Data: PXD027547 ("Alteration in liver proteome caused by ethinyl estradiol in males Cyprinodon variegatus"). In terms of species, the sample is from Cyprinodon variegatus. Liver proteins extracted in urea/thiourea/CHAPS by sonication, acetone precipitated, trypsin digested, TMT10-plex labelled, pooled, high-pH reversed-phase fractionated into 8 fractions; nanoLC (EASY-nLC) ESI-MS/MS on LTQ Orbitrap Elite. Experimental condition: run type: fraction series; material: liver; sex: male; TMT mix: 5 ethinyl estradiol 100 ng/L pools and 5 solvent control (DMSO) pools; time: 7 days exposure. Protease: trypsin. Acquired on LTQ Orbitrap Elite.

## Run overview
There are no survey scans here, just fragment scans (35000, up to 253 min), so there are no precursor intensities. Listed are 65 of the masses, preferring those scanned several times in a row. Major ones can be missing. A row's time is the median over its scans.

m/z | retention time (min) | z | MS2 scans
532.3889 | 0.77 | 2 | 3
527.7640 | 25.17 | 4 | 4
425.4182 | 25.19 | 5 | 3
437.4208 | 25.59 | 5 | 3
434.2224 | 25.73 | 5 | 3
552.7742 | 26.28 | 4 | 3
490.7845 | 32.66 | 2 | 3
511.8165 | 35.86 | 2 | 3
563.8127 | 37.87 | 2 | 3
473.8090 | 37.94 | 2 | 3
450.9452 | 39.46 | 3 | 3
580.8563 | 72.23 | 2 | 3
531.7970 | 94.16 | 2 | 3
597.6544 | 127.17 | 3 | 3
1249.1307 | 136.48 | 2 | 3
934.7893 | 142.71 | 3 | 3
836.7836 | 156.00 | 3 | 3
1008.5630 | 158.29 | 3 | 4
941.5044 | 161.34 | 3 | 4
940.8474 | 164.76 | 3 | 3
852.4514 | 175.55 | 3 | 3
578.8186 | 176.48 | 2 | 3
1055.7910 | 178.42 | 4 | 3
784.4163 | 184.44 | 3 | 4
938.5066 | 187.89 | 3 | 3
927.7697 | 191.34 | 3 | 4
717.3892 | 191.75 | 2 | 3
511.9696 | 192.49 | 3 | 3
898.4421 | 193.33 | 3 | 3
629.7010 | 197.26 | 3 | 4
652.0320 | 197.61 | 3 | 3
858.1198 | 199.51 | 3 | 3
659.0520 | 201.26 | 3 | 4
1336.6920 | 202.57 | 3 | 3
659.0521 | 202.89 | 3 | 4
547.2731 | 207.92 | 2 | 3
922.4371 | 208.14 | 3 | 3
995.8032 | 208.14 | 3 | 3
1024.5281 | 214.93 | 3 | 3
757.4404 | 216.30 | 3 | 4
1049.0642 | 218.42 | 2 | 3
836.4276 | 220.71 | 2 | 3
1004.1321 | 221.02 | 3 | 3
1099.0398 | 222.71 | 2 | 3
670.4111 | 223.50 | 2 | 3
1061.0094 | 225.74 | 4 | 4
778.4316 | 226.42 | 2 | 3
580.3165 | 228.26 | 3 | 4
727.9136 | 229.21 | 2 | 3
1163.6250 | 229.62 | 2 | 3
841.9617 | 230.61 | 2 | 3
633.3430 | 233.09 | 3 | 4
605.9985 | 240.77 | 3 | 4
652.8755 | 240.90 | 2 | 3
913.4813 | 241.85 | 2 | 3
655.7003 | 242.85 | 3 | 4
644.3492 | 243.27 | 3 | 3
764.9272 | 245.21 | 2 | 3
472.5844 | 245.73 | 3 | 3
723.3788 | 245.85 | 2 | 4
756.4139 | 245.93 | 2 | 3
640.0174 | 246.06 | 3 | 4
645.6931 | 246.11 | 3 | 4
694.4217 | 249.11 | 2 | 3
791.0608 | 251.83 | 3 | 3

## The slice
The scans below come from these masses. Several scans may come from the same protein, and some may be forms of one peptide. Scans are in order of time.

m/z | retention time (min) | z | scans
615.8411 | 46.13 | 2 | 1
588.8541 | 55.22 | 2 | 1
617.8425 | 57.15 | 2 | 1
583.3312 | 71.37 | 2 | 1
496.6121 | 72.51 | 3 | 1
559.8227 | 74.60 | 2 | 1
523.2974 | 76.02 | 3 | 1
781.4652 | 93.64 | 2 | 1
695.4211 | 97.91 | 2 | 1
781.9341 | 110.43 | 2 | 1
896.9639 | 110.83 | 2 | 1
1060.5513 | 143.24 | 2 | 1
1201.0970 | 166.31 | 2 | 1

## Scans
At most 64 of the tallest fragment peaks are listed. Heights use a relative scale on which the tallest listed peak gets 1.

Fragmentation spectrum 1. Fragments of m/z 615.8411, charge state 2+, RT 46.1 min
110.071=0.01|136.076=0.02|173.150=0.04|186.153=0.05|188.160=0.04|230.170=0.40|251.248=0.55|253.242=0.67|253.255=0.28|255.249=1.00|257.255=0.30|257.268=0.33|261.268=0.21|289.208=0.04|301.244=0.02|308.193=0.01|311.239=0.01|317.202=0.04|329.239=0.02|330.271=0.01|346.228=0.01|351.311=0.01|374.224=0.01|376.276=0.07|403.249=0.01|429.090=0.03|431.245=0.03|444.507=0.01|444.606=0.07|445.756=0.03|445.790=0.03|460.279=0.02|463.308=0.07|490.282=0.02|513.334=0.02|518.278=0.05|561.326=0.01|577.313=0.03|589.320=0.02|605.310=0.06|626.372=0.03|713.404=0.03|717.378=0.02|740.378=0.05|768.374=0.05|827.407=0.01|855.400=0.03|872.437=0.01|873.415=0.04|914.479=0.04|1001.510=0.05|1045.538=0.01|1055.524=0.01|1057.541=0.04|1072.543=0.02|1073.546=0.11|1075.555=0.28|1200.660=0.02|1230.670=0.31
Fragment matches:
* 376.276 = y1
* 463.308 = y2
* 626.372 = y3
* 713.404 = y4
* 914.479 = y7
* 317.202 = b1
* 374.224 = b2
* 431.245 = b3
* 518.278 = b4
* 605.310 = b5
* 768.374 = b6
* 855.400 = b7
* 289.208 = a1
* 346.228 = a2
* 403.249 = a3
* 490.282 = a4
* 577.313 = a5
* 740.378 = a6
* 827.407 = a7
* 1230.670 = p
* 136.076 = Imm-Y
* 230.170 = whole tag
Peptide candidates:
- [TMT6plex]-SGGSSYSK[TMT6plex]	0.90

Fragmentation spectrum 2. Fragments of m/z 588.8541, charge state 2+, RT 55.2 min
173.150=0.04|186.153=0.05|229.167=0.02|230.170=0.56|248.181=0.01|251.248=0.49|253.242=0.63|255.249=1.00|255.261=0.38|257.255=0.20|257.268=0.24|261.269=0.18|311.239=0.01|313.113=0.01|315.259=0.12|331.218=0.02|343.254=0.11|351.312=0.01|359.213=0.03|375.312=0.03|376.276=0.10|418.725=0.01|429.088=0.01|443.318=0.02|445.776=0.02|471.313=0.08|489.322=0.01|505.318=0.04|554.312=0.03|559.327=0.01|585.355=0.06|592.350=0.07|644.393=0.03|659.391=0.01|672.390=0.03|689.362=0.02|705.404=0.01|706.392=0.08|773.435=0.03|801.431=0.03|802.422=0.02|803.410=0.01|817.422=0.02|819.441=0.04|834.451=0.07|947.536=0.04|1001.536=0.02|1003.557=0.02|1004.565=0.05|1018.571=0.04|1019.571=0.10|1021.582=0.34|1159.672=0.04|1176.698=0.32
Fragment matches:
* 376.276 = y1
* 505.318 = y2
* 592.350 = y3
* 706.392 = y5
* 834.451 = y6
* 343.254 = b1
* 471.313 = b2
* 585.355 = b4
* 672.390 = b5
* 801.431 = b6
* 689.362 = y5-NH3
* 817.422 = y6-NH3
* 315.259 = a1
* 443.318 = a2
* 644.393 = a5
* 773.435 = a6
* 1176.698 = p
* 230.170 = whole tag
Peptide candidates:
- [TMT6plex]-LQGGSEK[TMT6plex]	0.60

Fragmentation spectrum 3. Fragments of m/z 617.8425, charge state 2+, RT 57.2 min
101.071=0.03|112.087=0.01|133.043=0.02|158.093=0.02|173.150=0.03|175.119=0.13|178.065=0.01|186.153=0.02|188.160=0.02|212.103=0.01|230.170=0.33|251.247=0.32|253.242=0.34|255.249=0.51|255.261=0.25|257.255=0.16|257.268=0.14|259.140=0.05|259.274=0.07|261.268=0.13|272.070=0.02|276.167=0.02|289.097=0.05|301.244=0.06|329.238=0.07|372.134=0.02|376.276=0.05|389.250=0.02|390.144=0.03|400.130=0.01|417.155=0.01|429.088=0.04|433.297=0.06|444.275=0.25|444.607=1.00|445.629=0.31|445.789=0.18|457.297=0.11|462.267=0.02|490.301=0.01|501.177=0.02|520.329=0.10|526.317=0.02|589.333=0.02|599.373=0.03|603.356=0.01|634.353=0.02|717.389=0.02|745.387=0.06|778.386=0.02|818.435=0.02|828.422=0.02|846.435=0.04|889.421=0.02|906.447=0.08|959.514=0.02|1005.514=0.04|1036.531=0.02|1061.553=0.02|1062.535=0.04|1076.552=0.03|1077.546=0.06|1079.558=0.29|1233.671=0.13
Fragment matches:
* 175.119 = y1
* 276.167 = y2
* 389.250 = y3
* 490.301 = y4
* 778.386 = y6
* 906.447 = y7
* 329.238 = b1
* 457.297 = b2
* 745.387 = b4
* 846.435 = b5
* 959.514 = b6
* 158.093 = y1-NH3
* 259.140 = y2-NH3
* 889.421 = y7-NH3
* 828.422 = b5-H2O
* 301.244 = a1
* 589.333 = a3
* 717.389 = a4
* 818.435 = a5
* 101.071 = Imm-Q
* 112.087 = Imm-R-NH3
* 133.043 = Imm-C(cam)
* 230.170 = whole tag
Peptide candidates:
- [TMT6plex]-VQC[Carbamidomethyl]QTLTR	0.90

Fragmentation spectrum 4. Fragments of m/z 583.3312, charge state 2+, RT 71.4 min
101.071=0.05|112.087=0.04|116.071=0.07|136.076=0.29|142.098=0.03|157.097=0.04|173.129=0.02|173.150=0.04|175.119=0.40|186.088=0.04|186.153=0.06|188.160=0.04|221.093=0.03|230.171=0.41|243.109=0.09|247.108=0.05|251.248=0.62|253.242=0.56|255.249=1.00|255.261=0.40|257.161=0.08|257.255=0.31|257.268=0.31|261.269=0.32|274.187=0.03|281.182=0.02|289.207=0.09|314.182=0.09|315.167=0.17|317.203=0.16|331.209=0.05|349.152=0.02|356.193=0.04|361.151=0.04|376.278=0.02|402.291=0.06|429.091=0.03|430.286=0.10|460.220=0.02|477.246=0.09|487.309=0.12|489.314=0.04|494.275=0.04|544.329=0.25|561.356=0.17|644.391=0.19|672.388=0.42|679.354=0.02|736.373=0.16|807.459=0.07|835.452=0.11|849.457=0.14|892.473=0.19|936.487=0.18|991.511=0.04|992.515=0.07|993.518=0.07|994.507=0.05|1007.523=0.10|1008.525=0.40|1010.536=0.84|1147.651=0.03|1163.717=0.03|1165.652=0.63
Fragment matches:
* 175.119 = y1
* 274.187 = y2
* 331.209 = y3
* 494.275 = y4
* 679.354 = y6
* 736.373 = y7
* 849.457 = y8
* 317.203 = b1
* 430.286 = b2
* 487.309 = b3
* 544.329 = b4
* 672.388 = b5
* 835.452 = b6
* 892.473 = b7
* 257.161 = y2-NH3
* 314.182 = y3-NH3
* 477.246 = y4-NH3
* 289.207 = a1
* 402.291 = a2
* 644.391 = a5
* 807.459 = a6
* 1165.652 = p
* 243.109 = internal-GGQ
* 349.152 = internal-GQY
* 356.193 = internal-LGGQ
* 101.071 = Imm-Q
* 112.087 = Imm-R-NH3
* 136.076 = Imm-Y
* 230.171 = whole tag
Peptide candidates:
- [TMT6plex]-SLGGQYGVR	0.99

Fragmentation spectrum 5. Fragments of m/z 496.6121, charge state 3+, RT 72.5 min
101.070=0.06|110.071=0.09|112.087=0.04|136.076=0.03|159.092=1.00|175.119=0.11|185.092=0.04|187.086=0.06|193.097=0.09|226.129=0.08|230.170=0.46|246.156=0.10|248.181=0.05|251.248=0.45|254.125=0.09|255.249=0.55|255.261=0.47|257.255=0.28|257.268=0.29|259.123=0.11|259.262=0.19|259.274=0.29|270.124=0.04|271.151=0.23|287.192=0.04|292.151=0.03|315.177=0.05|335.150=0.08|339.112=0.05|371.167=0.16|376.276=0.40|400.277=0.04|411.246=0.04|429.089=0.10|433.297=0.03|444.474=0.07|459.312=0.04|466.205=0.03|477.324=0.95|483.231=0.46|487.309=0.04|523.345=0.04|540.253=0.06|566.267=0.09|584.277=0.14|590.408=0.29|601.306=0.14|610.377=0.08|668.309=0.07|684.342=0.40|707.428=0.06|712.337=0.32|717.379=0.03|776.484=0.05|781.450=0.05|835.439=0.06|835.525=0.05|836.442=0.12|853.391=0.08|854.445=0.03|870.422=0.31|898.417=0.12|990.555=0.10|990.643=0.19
Fragment matches:
* 376.276 = y1
* 477.324 = y2
* 590.408 = y3
* 776.484 = y4
* 271.151 = b2
* 483.231 = b4
* 584.277 = b5
* 712.337 = b6
* 898.417 = b7
* 459.312 = y2-H2O
* 287.192 = y3-NH3++
* 254.125 = b2-NH3
* 466.205 = b4-NH3
* 566.267 = b5-H2O
* 684.342 = a6
* 870.422 = a7
* 101.070 = Imm-Q
* 112.087 = Imm-R-NH3
* 159.092 = Imm-W
* 230.170 = whole tag
Peptide candidates:
- RNPDTQWITK[TMT6plex]	0.99

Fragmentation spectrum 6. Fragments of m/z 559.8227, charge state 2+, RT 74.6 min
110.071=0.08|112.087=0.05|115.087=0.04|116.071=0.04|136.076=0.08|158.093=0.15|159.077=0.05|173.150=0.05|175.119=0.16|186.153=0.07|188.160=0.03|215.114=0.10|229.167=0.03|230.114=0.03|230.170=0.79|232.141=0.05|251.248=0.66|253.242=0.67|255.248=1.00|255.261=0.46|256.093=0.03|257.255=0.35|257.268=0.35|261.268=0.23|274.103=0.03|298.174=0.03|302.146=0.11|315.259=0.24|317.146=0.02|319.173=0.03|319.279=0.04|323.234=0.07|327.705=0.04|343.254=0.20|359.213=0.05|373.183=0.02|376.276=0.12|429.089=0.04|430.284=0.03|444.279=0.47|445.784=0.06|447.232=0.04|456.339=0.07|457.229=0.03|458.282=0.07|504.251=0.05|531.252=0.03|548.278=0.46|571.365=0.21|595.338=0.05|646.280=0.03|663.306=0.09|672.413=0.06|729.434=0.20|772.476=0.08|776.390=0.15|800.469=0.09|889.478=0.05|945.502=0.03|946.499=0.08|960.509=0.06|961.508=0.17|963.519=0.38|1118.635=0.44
Fragment matches:
* 175.119 = y1
* 232.141 = y2
* 319.173 = y3
* 447.232 = y5
* 548.278 = y6
* 663.306 = y7
* 776.390 = y8
* 343.254 = b1
* 456.339 = b2
* 571.365 = b3
* 672.413 = b4
* 729.434 = b5
* 800.469 = b6
* 158.093 = y1-NH3
* 215.114 = y2-NH3
* 302.146 = y3-NH3
* 373.183 = y4-NH3
* 531.252 = y6-NH3
* 646.280 = y7-NH3
* 315.259 = a1
* 772.476 = a6
* 1118.635 = p
* 230.114 = internal-TGA
* 256.093 = internal-DTG-H2O
* 274.103 = internal-DTG
* 317.146 = internal-TGAS
* 112.087 = Imm-R-NH3
* 230.170 = whole tag
Peptide candidates:
- [TMT6plex]-ILDTGASGR	0.99

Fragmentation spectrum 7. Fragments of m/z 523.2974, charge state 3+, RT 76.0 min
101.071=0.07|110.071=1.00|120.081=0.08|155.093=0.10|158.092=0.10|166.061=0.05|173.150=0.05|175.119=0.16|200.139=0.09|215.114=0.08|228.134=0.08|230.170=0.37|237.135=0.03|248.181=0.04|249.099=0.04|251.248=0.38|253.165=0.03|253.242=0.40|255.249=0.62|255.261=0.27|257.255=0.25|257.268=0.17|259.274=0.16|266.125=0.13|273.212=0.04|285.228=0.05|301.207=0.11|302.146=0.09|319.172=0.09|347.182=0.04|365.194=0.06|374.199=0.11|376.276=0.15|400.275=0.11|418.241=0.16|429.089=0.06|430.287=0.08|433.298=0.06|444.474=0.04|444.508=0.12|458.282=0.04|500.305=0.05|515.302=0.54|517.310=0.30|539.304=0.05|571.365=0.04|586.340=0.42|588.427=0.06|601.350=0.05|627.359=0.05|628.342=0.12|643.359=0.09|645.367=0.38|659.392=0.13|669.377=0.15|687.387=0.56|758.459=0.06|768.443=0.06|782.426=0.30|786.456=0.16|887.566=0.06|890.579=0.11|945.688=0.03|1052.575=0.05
Fragment matches:
* 175.119 = y1
* 319.172 = y3
* 418.241 = y4
* 517.310 = y5
* 645.367 = y6
* 782.426 = y7
* 301.207 = b1
* 400.275 = b2
* 515.302 = b3
* 586.340 = b4
* 687.387 = b5
* 786.456 = b6
* 158.092 = y1-NH3
* 215.114 = y2-NH3
* 302.146 = y3-NH3
* 627.359 = y6-H2O
* 628.342 = y6-NH3
* 669.377 = b5-H2O
* 768.443 = b6-H2O
* 273.212 = a1
* 659.392 = a5
* 758.459 = a6
* 200.139 = internal-QV-CO
* 228.134 = internal-QV
* 237.135 = internal-VH
* 266.125 = internal-HQ
* 365.194 = internal-VHQ
* 101.071 = Imm-Q
* 110.071 = Imm-H
* 230.170 = whole tag
Peptide candidates:
- [TMT6plex]-AVDATVHQVVSGR	0.99

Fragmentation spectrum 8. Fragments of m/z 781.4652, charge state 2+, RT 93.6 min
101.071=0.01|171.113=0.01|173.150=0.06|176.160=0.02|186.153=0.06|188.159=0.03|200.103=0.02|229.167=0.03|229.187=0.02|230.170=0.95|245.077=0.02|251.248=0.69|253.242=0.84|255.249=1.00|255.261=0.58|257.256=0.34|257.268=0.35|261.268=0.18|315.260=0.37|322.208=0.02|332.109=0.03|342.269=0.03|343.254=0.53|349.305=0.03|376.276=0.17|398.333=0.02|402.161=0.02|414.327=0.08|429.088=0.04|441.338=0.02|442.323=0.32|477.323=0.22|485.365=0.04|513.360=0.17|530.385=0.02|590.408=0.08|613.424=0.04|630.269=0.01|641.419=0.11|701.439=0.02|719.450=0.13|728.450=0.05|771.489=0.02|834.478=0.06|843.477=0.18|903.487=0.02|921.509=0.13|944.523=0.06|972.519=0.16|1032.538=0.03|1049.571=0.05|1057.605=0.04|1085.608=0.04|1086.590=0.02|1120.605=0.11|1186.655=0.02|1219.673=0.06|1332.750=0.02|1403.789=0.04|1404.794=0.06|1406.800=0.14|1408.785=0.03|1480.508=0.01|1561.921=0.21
Fragment matches:
* 376.276 = y1
* 477.323 = y2
* 590.408 = y3
* 719.450 = y4
* 834.478 = y5
* 921.509 = y6
* 1049.571 = y7
* 1120.605 = y8
* 1219.673 = y9
* 343.254 = b1
* 442.323 = b2
* 513.360 = b3
* 641.419 = b4
* 728.450 = b5
* 843.477 = b6
* 972.519 = b7
* 1085.608 = b8
* 1186.655 = b9
* 701.439 = y4-H2O
* 1032.538 = y7-NH3
* 315.260 = a1
* 414.327 = a2
* 485.365 = a3
* 613.424 = a4
* 944.523 = a7
* 1057.605 = a8
* 1561.921 = p
* 332.109 = internal-SDE
* 402.161 = internal-AQSD
* 101.071 = Imm-Q
* 230.170 = whole tag
Peptide candidates:
- [TMT6plex]-IVAQSDEITK[TMT6plex]	0.99

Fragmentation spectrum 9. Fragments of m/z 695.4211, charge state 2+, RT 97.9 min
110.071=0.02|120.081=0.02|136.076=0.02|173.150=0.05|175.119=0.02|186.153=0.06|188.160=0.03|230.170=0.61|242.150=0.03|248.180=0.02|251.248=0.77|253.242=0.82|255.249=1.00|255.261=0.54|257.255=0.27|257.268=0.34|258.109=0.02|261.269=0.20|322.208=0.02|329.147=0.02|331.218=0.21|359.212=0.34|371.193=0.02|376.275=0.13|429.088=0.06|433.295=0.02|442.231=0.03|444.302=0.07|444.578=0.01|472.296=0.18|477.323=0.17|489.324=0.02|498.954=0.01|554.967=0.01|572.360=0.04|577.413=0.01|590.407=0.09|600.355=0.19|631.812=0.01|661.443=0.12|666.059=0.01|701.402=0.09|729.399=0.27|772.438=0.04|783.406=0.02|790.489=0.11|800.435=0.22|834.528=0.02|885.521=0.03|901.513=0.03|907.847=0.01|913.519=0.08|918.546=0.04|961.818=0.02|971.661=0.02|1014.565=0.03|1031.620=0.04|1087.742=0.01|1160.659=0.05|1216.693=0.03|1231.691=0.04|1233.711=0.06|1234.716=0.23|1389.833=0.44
Fragment matches:
* 376.275 = y1
* 477.323 = y2
* 590.407 = y3
* 661.443 = y4
* 790.489 = y5
* 918.546 = y6
* 1031.620 = y7
* 359.212 = b1
* 472.296 = b2
* 600.355 = b3
* 729.399 = b4
* 800.435 = b5
* 913.519 = b6
* 1014.565 = b7
* 901.513 = y6-NH3
* 783.406 = b5-NH3
* 331.218 = a1
* 444.302 = a2
* 572.360 = a3
* 701.402 = a4
* 772.438 = a5
* 885.521 = a6
* 1389.833 = p
* 329.147 = internal-QEA
* 371.193 = internal-LQE
* 442.231 = internal-LQEA
* 230.170 = whole tag
Peptide candidates:
- [TMT6plex]-ELQEALTK[TMT6plex]	0.99

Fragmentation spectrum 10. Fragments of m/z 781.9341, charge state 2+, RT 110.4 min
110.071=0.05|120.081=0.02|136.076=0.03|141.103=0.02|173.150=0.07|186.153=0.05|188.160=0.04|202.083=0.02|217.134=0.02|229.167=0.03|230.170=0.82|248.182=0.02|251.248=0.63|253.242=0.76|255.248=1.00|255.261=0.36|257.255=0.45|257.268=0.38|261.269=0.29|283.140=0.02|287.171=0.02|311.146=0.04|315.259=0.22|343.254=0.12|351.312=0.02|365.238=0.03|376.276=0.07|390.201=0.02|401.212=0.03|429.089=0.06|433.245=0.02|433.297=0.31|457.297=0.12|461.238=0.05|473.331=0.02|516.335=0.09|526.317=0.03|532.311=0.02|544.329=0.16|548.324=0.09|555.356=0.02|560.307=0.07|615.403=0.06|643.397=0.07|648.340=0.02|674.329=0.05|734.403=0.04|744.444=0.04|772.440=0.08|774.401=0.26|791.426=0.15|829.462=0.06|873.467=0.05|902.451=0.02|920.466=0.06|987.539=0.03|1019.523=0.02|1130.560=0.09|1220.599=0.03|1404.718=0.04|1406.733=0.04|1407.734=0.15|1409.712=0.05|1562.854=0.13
Fragment matches:
* 376.276 = y1
* 433.297 = y2
* 548.324 = y3
* 734.403 = y4
* 791.426 = y5
* 920.466 = y6
* 343.254 = b1
* 457.297 = b2
* 544.329 = b3
* 643.397 = b4
* 772.440 = b5
* 829.462 = b6
* 1130.560 = b8
* 774.401 = y5-NH3
* 902.451 = y6-H2O
* 526.317 = b3-H2O
* 315.259 = a1
* 516.335 = a3
* 615.403 = a4
* 744.444 = a5
* 1562.854 = p
* 230.170 = whole tag
Peptide candidates:
- [TMT6plex]-INSVEGWDGK[TMT6plex]	0.99

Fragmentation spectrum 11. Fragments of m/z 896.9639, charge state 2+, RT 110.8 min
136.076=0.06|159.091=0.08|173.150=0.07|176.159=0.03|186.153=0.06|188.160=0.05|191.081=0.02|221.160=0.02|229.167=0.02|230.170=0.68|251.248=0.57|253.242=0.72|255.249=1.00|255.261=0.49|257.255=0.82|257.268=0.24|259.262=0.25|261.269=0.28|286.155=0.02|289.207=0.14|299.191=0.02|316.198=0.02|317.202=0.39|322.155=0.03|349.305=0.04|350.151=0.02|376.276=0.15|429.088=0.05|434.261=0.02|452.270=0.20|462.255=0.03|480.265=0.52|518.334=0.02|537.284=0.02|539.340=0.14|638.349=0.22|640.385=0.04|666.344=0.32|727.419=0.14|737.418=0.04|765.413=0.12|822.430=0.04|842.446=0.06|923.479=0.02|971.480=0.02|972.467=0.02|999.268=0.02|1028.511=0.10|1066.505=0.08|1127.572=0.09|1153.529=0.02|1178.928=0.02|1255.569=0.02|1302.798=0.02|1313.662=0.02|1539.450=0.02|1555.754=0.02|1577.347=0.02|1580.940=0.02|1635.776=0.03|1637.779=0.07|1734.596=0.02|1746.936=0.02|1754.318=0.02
Fragment matches:
* 376.276 = y1
* 539.340 = y2
* 640.385 = y3
* 727.419 = y4
* 842.446 = y5
* 971.480 = y6
* 1028.511 = y7
* 1127.572 = y8
* 1313.662 = y9
* 317.202 = b1
* 480.265 = b2
* 666.344 = b3
* 765.413 = b4
* 822.430 = b5
* 1066.505 = b7
* 1153.529 = b8
* 462.255 = b2-H2O
* 289.207 = a1
* 452.270 = a2
* 638.349 = a3
* 737.418 = a4
* 136.076 = Imm-Y
* 159.091 = Imm-W
* 230.170 = whole tag
Peptide candidates:
- [TMT6plex]-SYWVGEDSTYK[TMT6plex]	0.99

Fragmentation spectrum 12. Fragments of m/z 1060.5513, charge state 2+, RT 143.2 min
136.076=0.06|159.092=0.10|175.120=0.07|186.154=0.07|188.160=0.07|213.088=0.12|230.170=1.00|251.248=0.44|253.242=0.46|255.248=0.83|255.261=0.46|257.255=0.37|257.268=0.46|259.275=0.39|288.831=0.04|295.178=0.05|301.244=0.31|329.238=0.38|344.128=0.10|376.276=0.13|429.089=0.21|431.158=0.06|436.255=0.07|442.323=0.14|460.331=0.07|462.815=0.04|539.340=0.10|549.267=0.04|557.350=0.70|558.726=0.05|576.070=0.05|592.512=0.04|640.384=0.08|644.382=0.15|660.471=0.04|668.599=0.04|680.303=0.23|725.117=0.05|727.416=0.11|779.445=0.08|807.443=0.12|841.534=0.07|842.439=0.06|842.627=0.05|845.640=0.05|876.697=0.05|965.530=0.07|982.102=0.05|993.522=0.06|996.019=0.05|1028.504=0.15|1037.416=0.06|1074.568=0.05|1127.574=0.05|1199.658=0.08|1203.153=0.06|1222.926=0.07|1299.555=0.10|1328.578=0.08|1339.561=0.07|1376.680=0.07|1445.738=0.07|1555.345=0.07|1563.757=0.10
Compared with scan 11, the neutral mass is about 327.17 Da heavier. Shared peaks include scan 11's y1, y2, y3, y4, y5, y7 and y8. Shifted by that mass: that scan's b1 to 644.382 (b4 here), b2 to 807.443 (b5 here), b3 to 993.522 (b6 here).
Fragment matches:
* 376.276 = y1
* 539.340 = y2
* 640.384 = y3
* 727.416 = y4
* 842.439 = y5
* 1028.504 = y7
* 1127.574 = y8
* 1563.757 = y11
* 329.238 = b1
* 442.323 = b2
* 557.350 = b3
* 644.382 = b4
* 807.443 = b5
* 993.522 = b6
* 1074.568 = b7-H2O
* 301.244 = a1
* 779.445 = a5
* 965.530 = a6
* 136.076 = Imm-Y
* 159.092 = Imm-W
* 230.170 = whole tag
Peptide candidates:
- [TMT6plex]-VLN[Deamidated]SYWVGEDSTYK[TMT6plex]	0.99

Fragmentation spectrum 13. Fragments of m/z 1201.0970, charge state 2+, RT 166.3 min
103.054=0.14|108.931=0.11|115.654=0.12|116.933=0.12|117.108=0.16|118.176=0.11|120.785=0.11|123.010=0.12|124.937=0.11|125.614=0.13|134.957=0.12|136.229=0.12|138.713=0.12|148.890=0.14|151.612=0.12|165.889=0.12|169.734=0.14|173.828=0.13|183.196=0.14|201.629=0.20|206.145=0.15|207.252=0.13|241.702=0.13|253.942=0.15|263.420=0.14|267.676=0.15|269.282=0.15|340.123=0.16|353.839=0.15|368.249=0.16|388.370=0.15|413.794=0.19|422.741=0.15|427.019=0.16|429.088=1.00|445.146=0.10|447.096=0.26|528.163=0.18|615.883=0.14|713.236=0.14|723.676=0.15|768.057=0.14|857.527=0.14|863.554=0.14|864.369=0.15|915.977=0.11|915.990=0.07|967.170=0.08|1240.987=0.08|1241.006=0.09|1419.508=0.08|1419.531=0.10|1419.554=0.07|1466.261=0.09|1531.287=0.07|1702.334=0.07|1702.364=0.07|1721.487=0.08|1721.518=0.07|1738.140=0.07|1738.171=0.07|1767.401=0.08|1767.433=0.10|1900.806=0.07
Fragment matches: no assignments
Peptide candidates: no reliable match

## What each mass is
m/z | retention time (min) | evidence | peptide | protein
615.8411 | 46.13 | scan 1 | [TMT6plex]-SGGSSYSK[TMT6plex] | Protein disulfide-isomerase A6 (A0A3Q2C8E9)
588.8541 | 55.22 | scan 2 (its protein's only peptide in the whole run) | [TMT6plex]-LQGGSEK[TMT6plex] (uncertain) | Cell division cycle 16 homolog (S. cerevisiae) (A0A3Q2DI07), if the peptide is right (rests on one peptide)
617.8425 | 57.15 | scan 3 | [TMT6plex]-VQC[Carbamidomethyl]QTLTR | Calcium binding and coiled-coil domain 2 (A0A3Q2E2Y1)
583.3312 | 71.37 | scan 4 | [TMT6plex]-SLGGQYGVR | Protein disulfide-isomerase A6 (A0A3Q2C8E9)
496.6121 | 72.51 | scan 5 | RNPDTQWITK[TMT6plex] | Ribosomal protein L15 (A0A3Q2CWI5)
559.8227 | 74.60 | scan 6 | [TMT6plex]-ILDTGASGR | Protein disulfide-isomerase A6 (A0A3Q2C8E9)
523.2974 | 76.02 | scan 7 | [TMT6plex]-AVDATVHQVVSGR | Protein disulfide-isomerase A6 (A0A3Q2C8E9)
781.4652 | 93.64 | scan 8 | [TMT6plex]-IVAQSDEITK[TMT6plex] | Calcium binding and coiled-coil domain 2 (A0A3Q2E2Y1)
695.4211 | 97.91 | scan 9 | [TMT6plex]-ELQEALTK[TMT6plex] | Calcium binding and coiled-coil domain 2 (A0A3Q2E2Y1)
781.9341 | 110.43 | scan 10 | [TMT6plex]-INSVEGWDGK[TMT6plex] | Protein disulfide-isomerase A6 (A0A3Q2C8E9)
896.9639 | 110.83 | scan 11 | [TMT6plex]-SYWVGEDSTYK[TMT6plex] | Ribosomal protein L15 (A0A3Q2CWI5)
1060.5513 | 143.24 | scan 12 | [TMT6plex]-VLN[Deamidated]SYWVGEDSTYK[TMT6plex] | Ribosomal protein L15 (A0A3Q2CWI5)
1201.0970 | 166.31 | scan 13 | unassigned | -

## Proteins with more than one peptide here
- Scans 1, 4, 6, 7 and 10: 5 peptides of Protein disulfide-isomerase A6 (A0A3Q2C8E9). These scans cover residues 88-96, 143-150, 218-230, 304-312 and 405-414 of its 440 residues.
- Scans 3, 8 and 9: 3 peptides of Calcium binding and coiled-coil domain 2 (A0A3Q2E2Y1). These scans cover residues 282-291 and 371-386 of its 592 residues.
- Scans 5, 11 and 12: 3 peptides of Ribosomal protein L15 (A0A3Q2CWI5). These scans cover residues 115-128 and 144-153 of its 204 residues.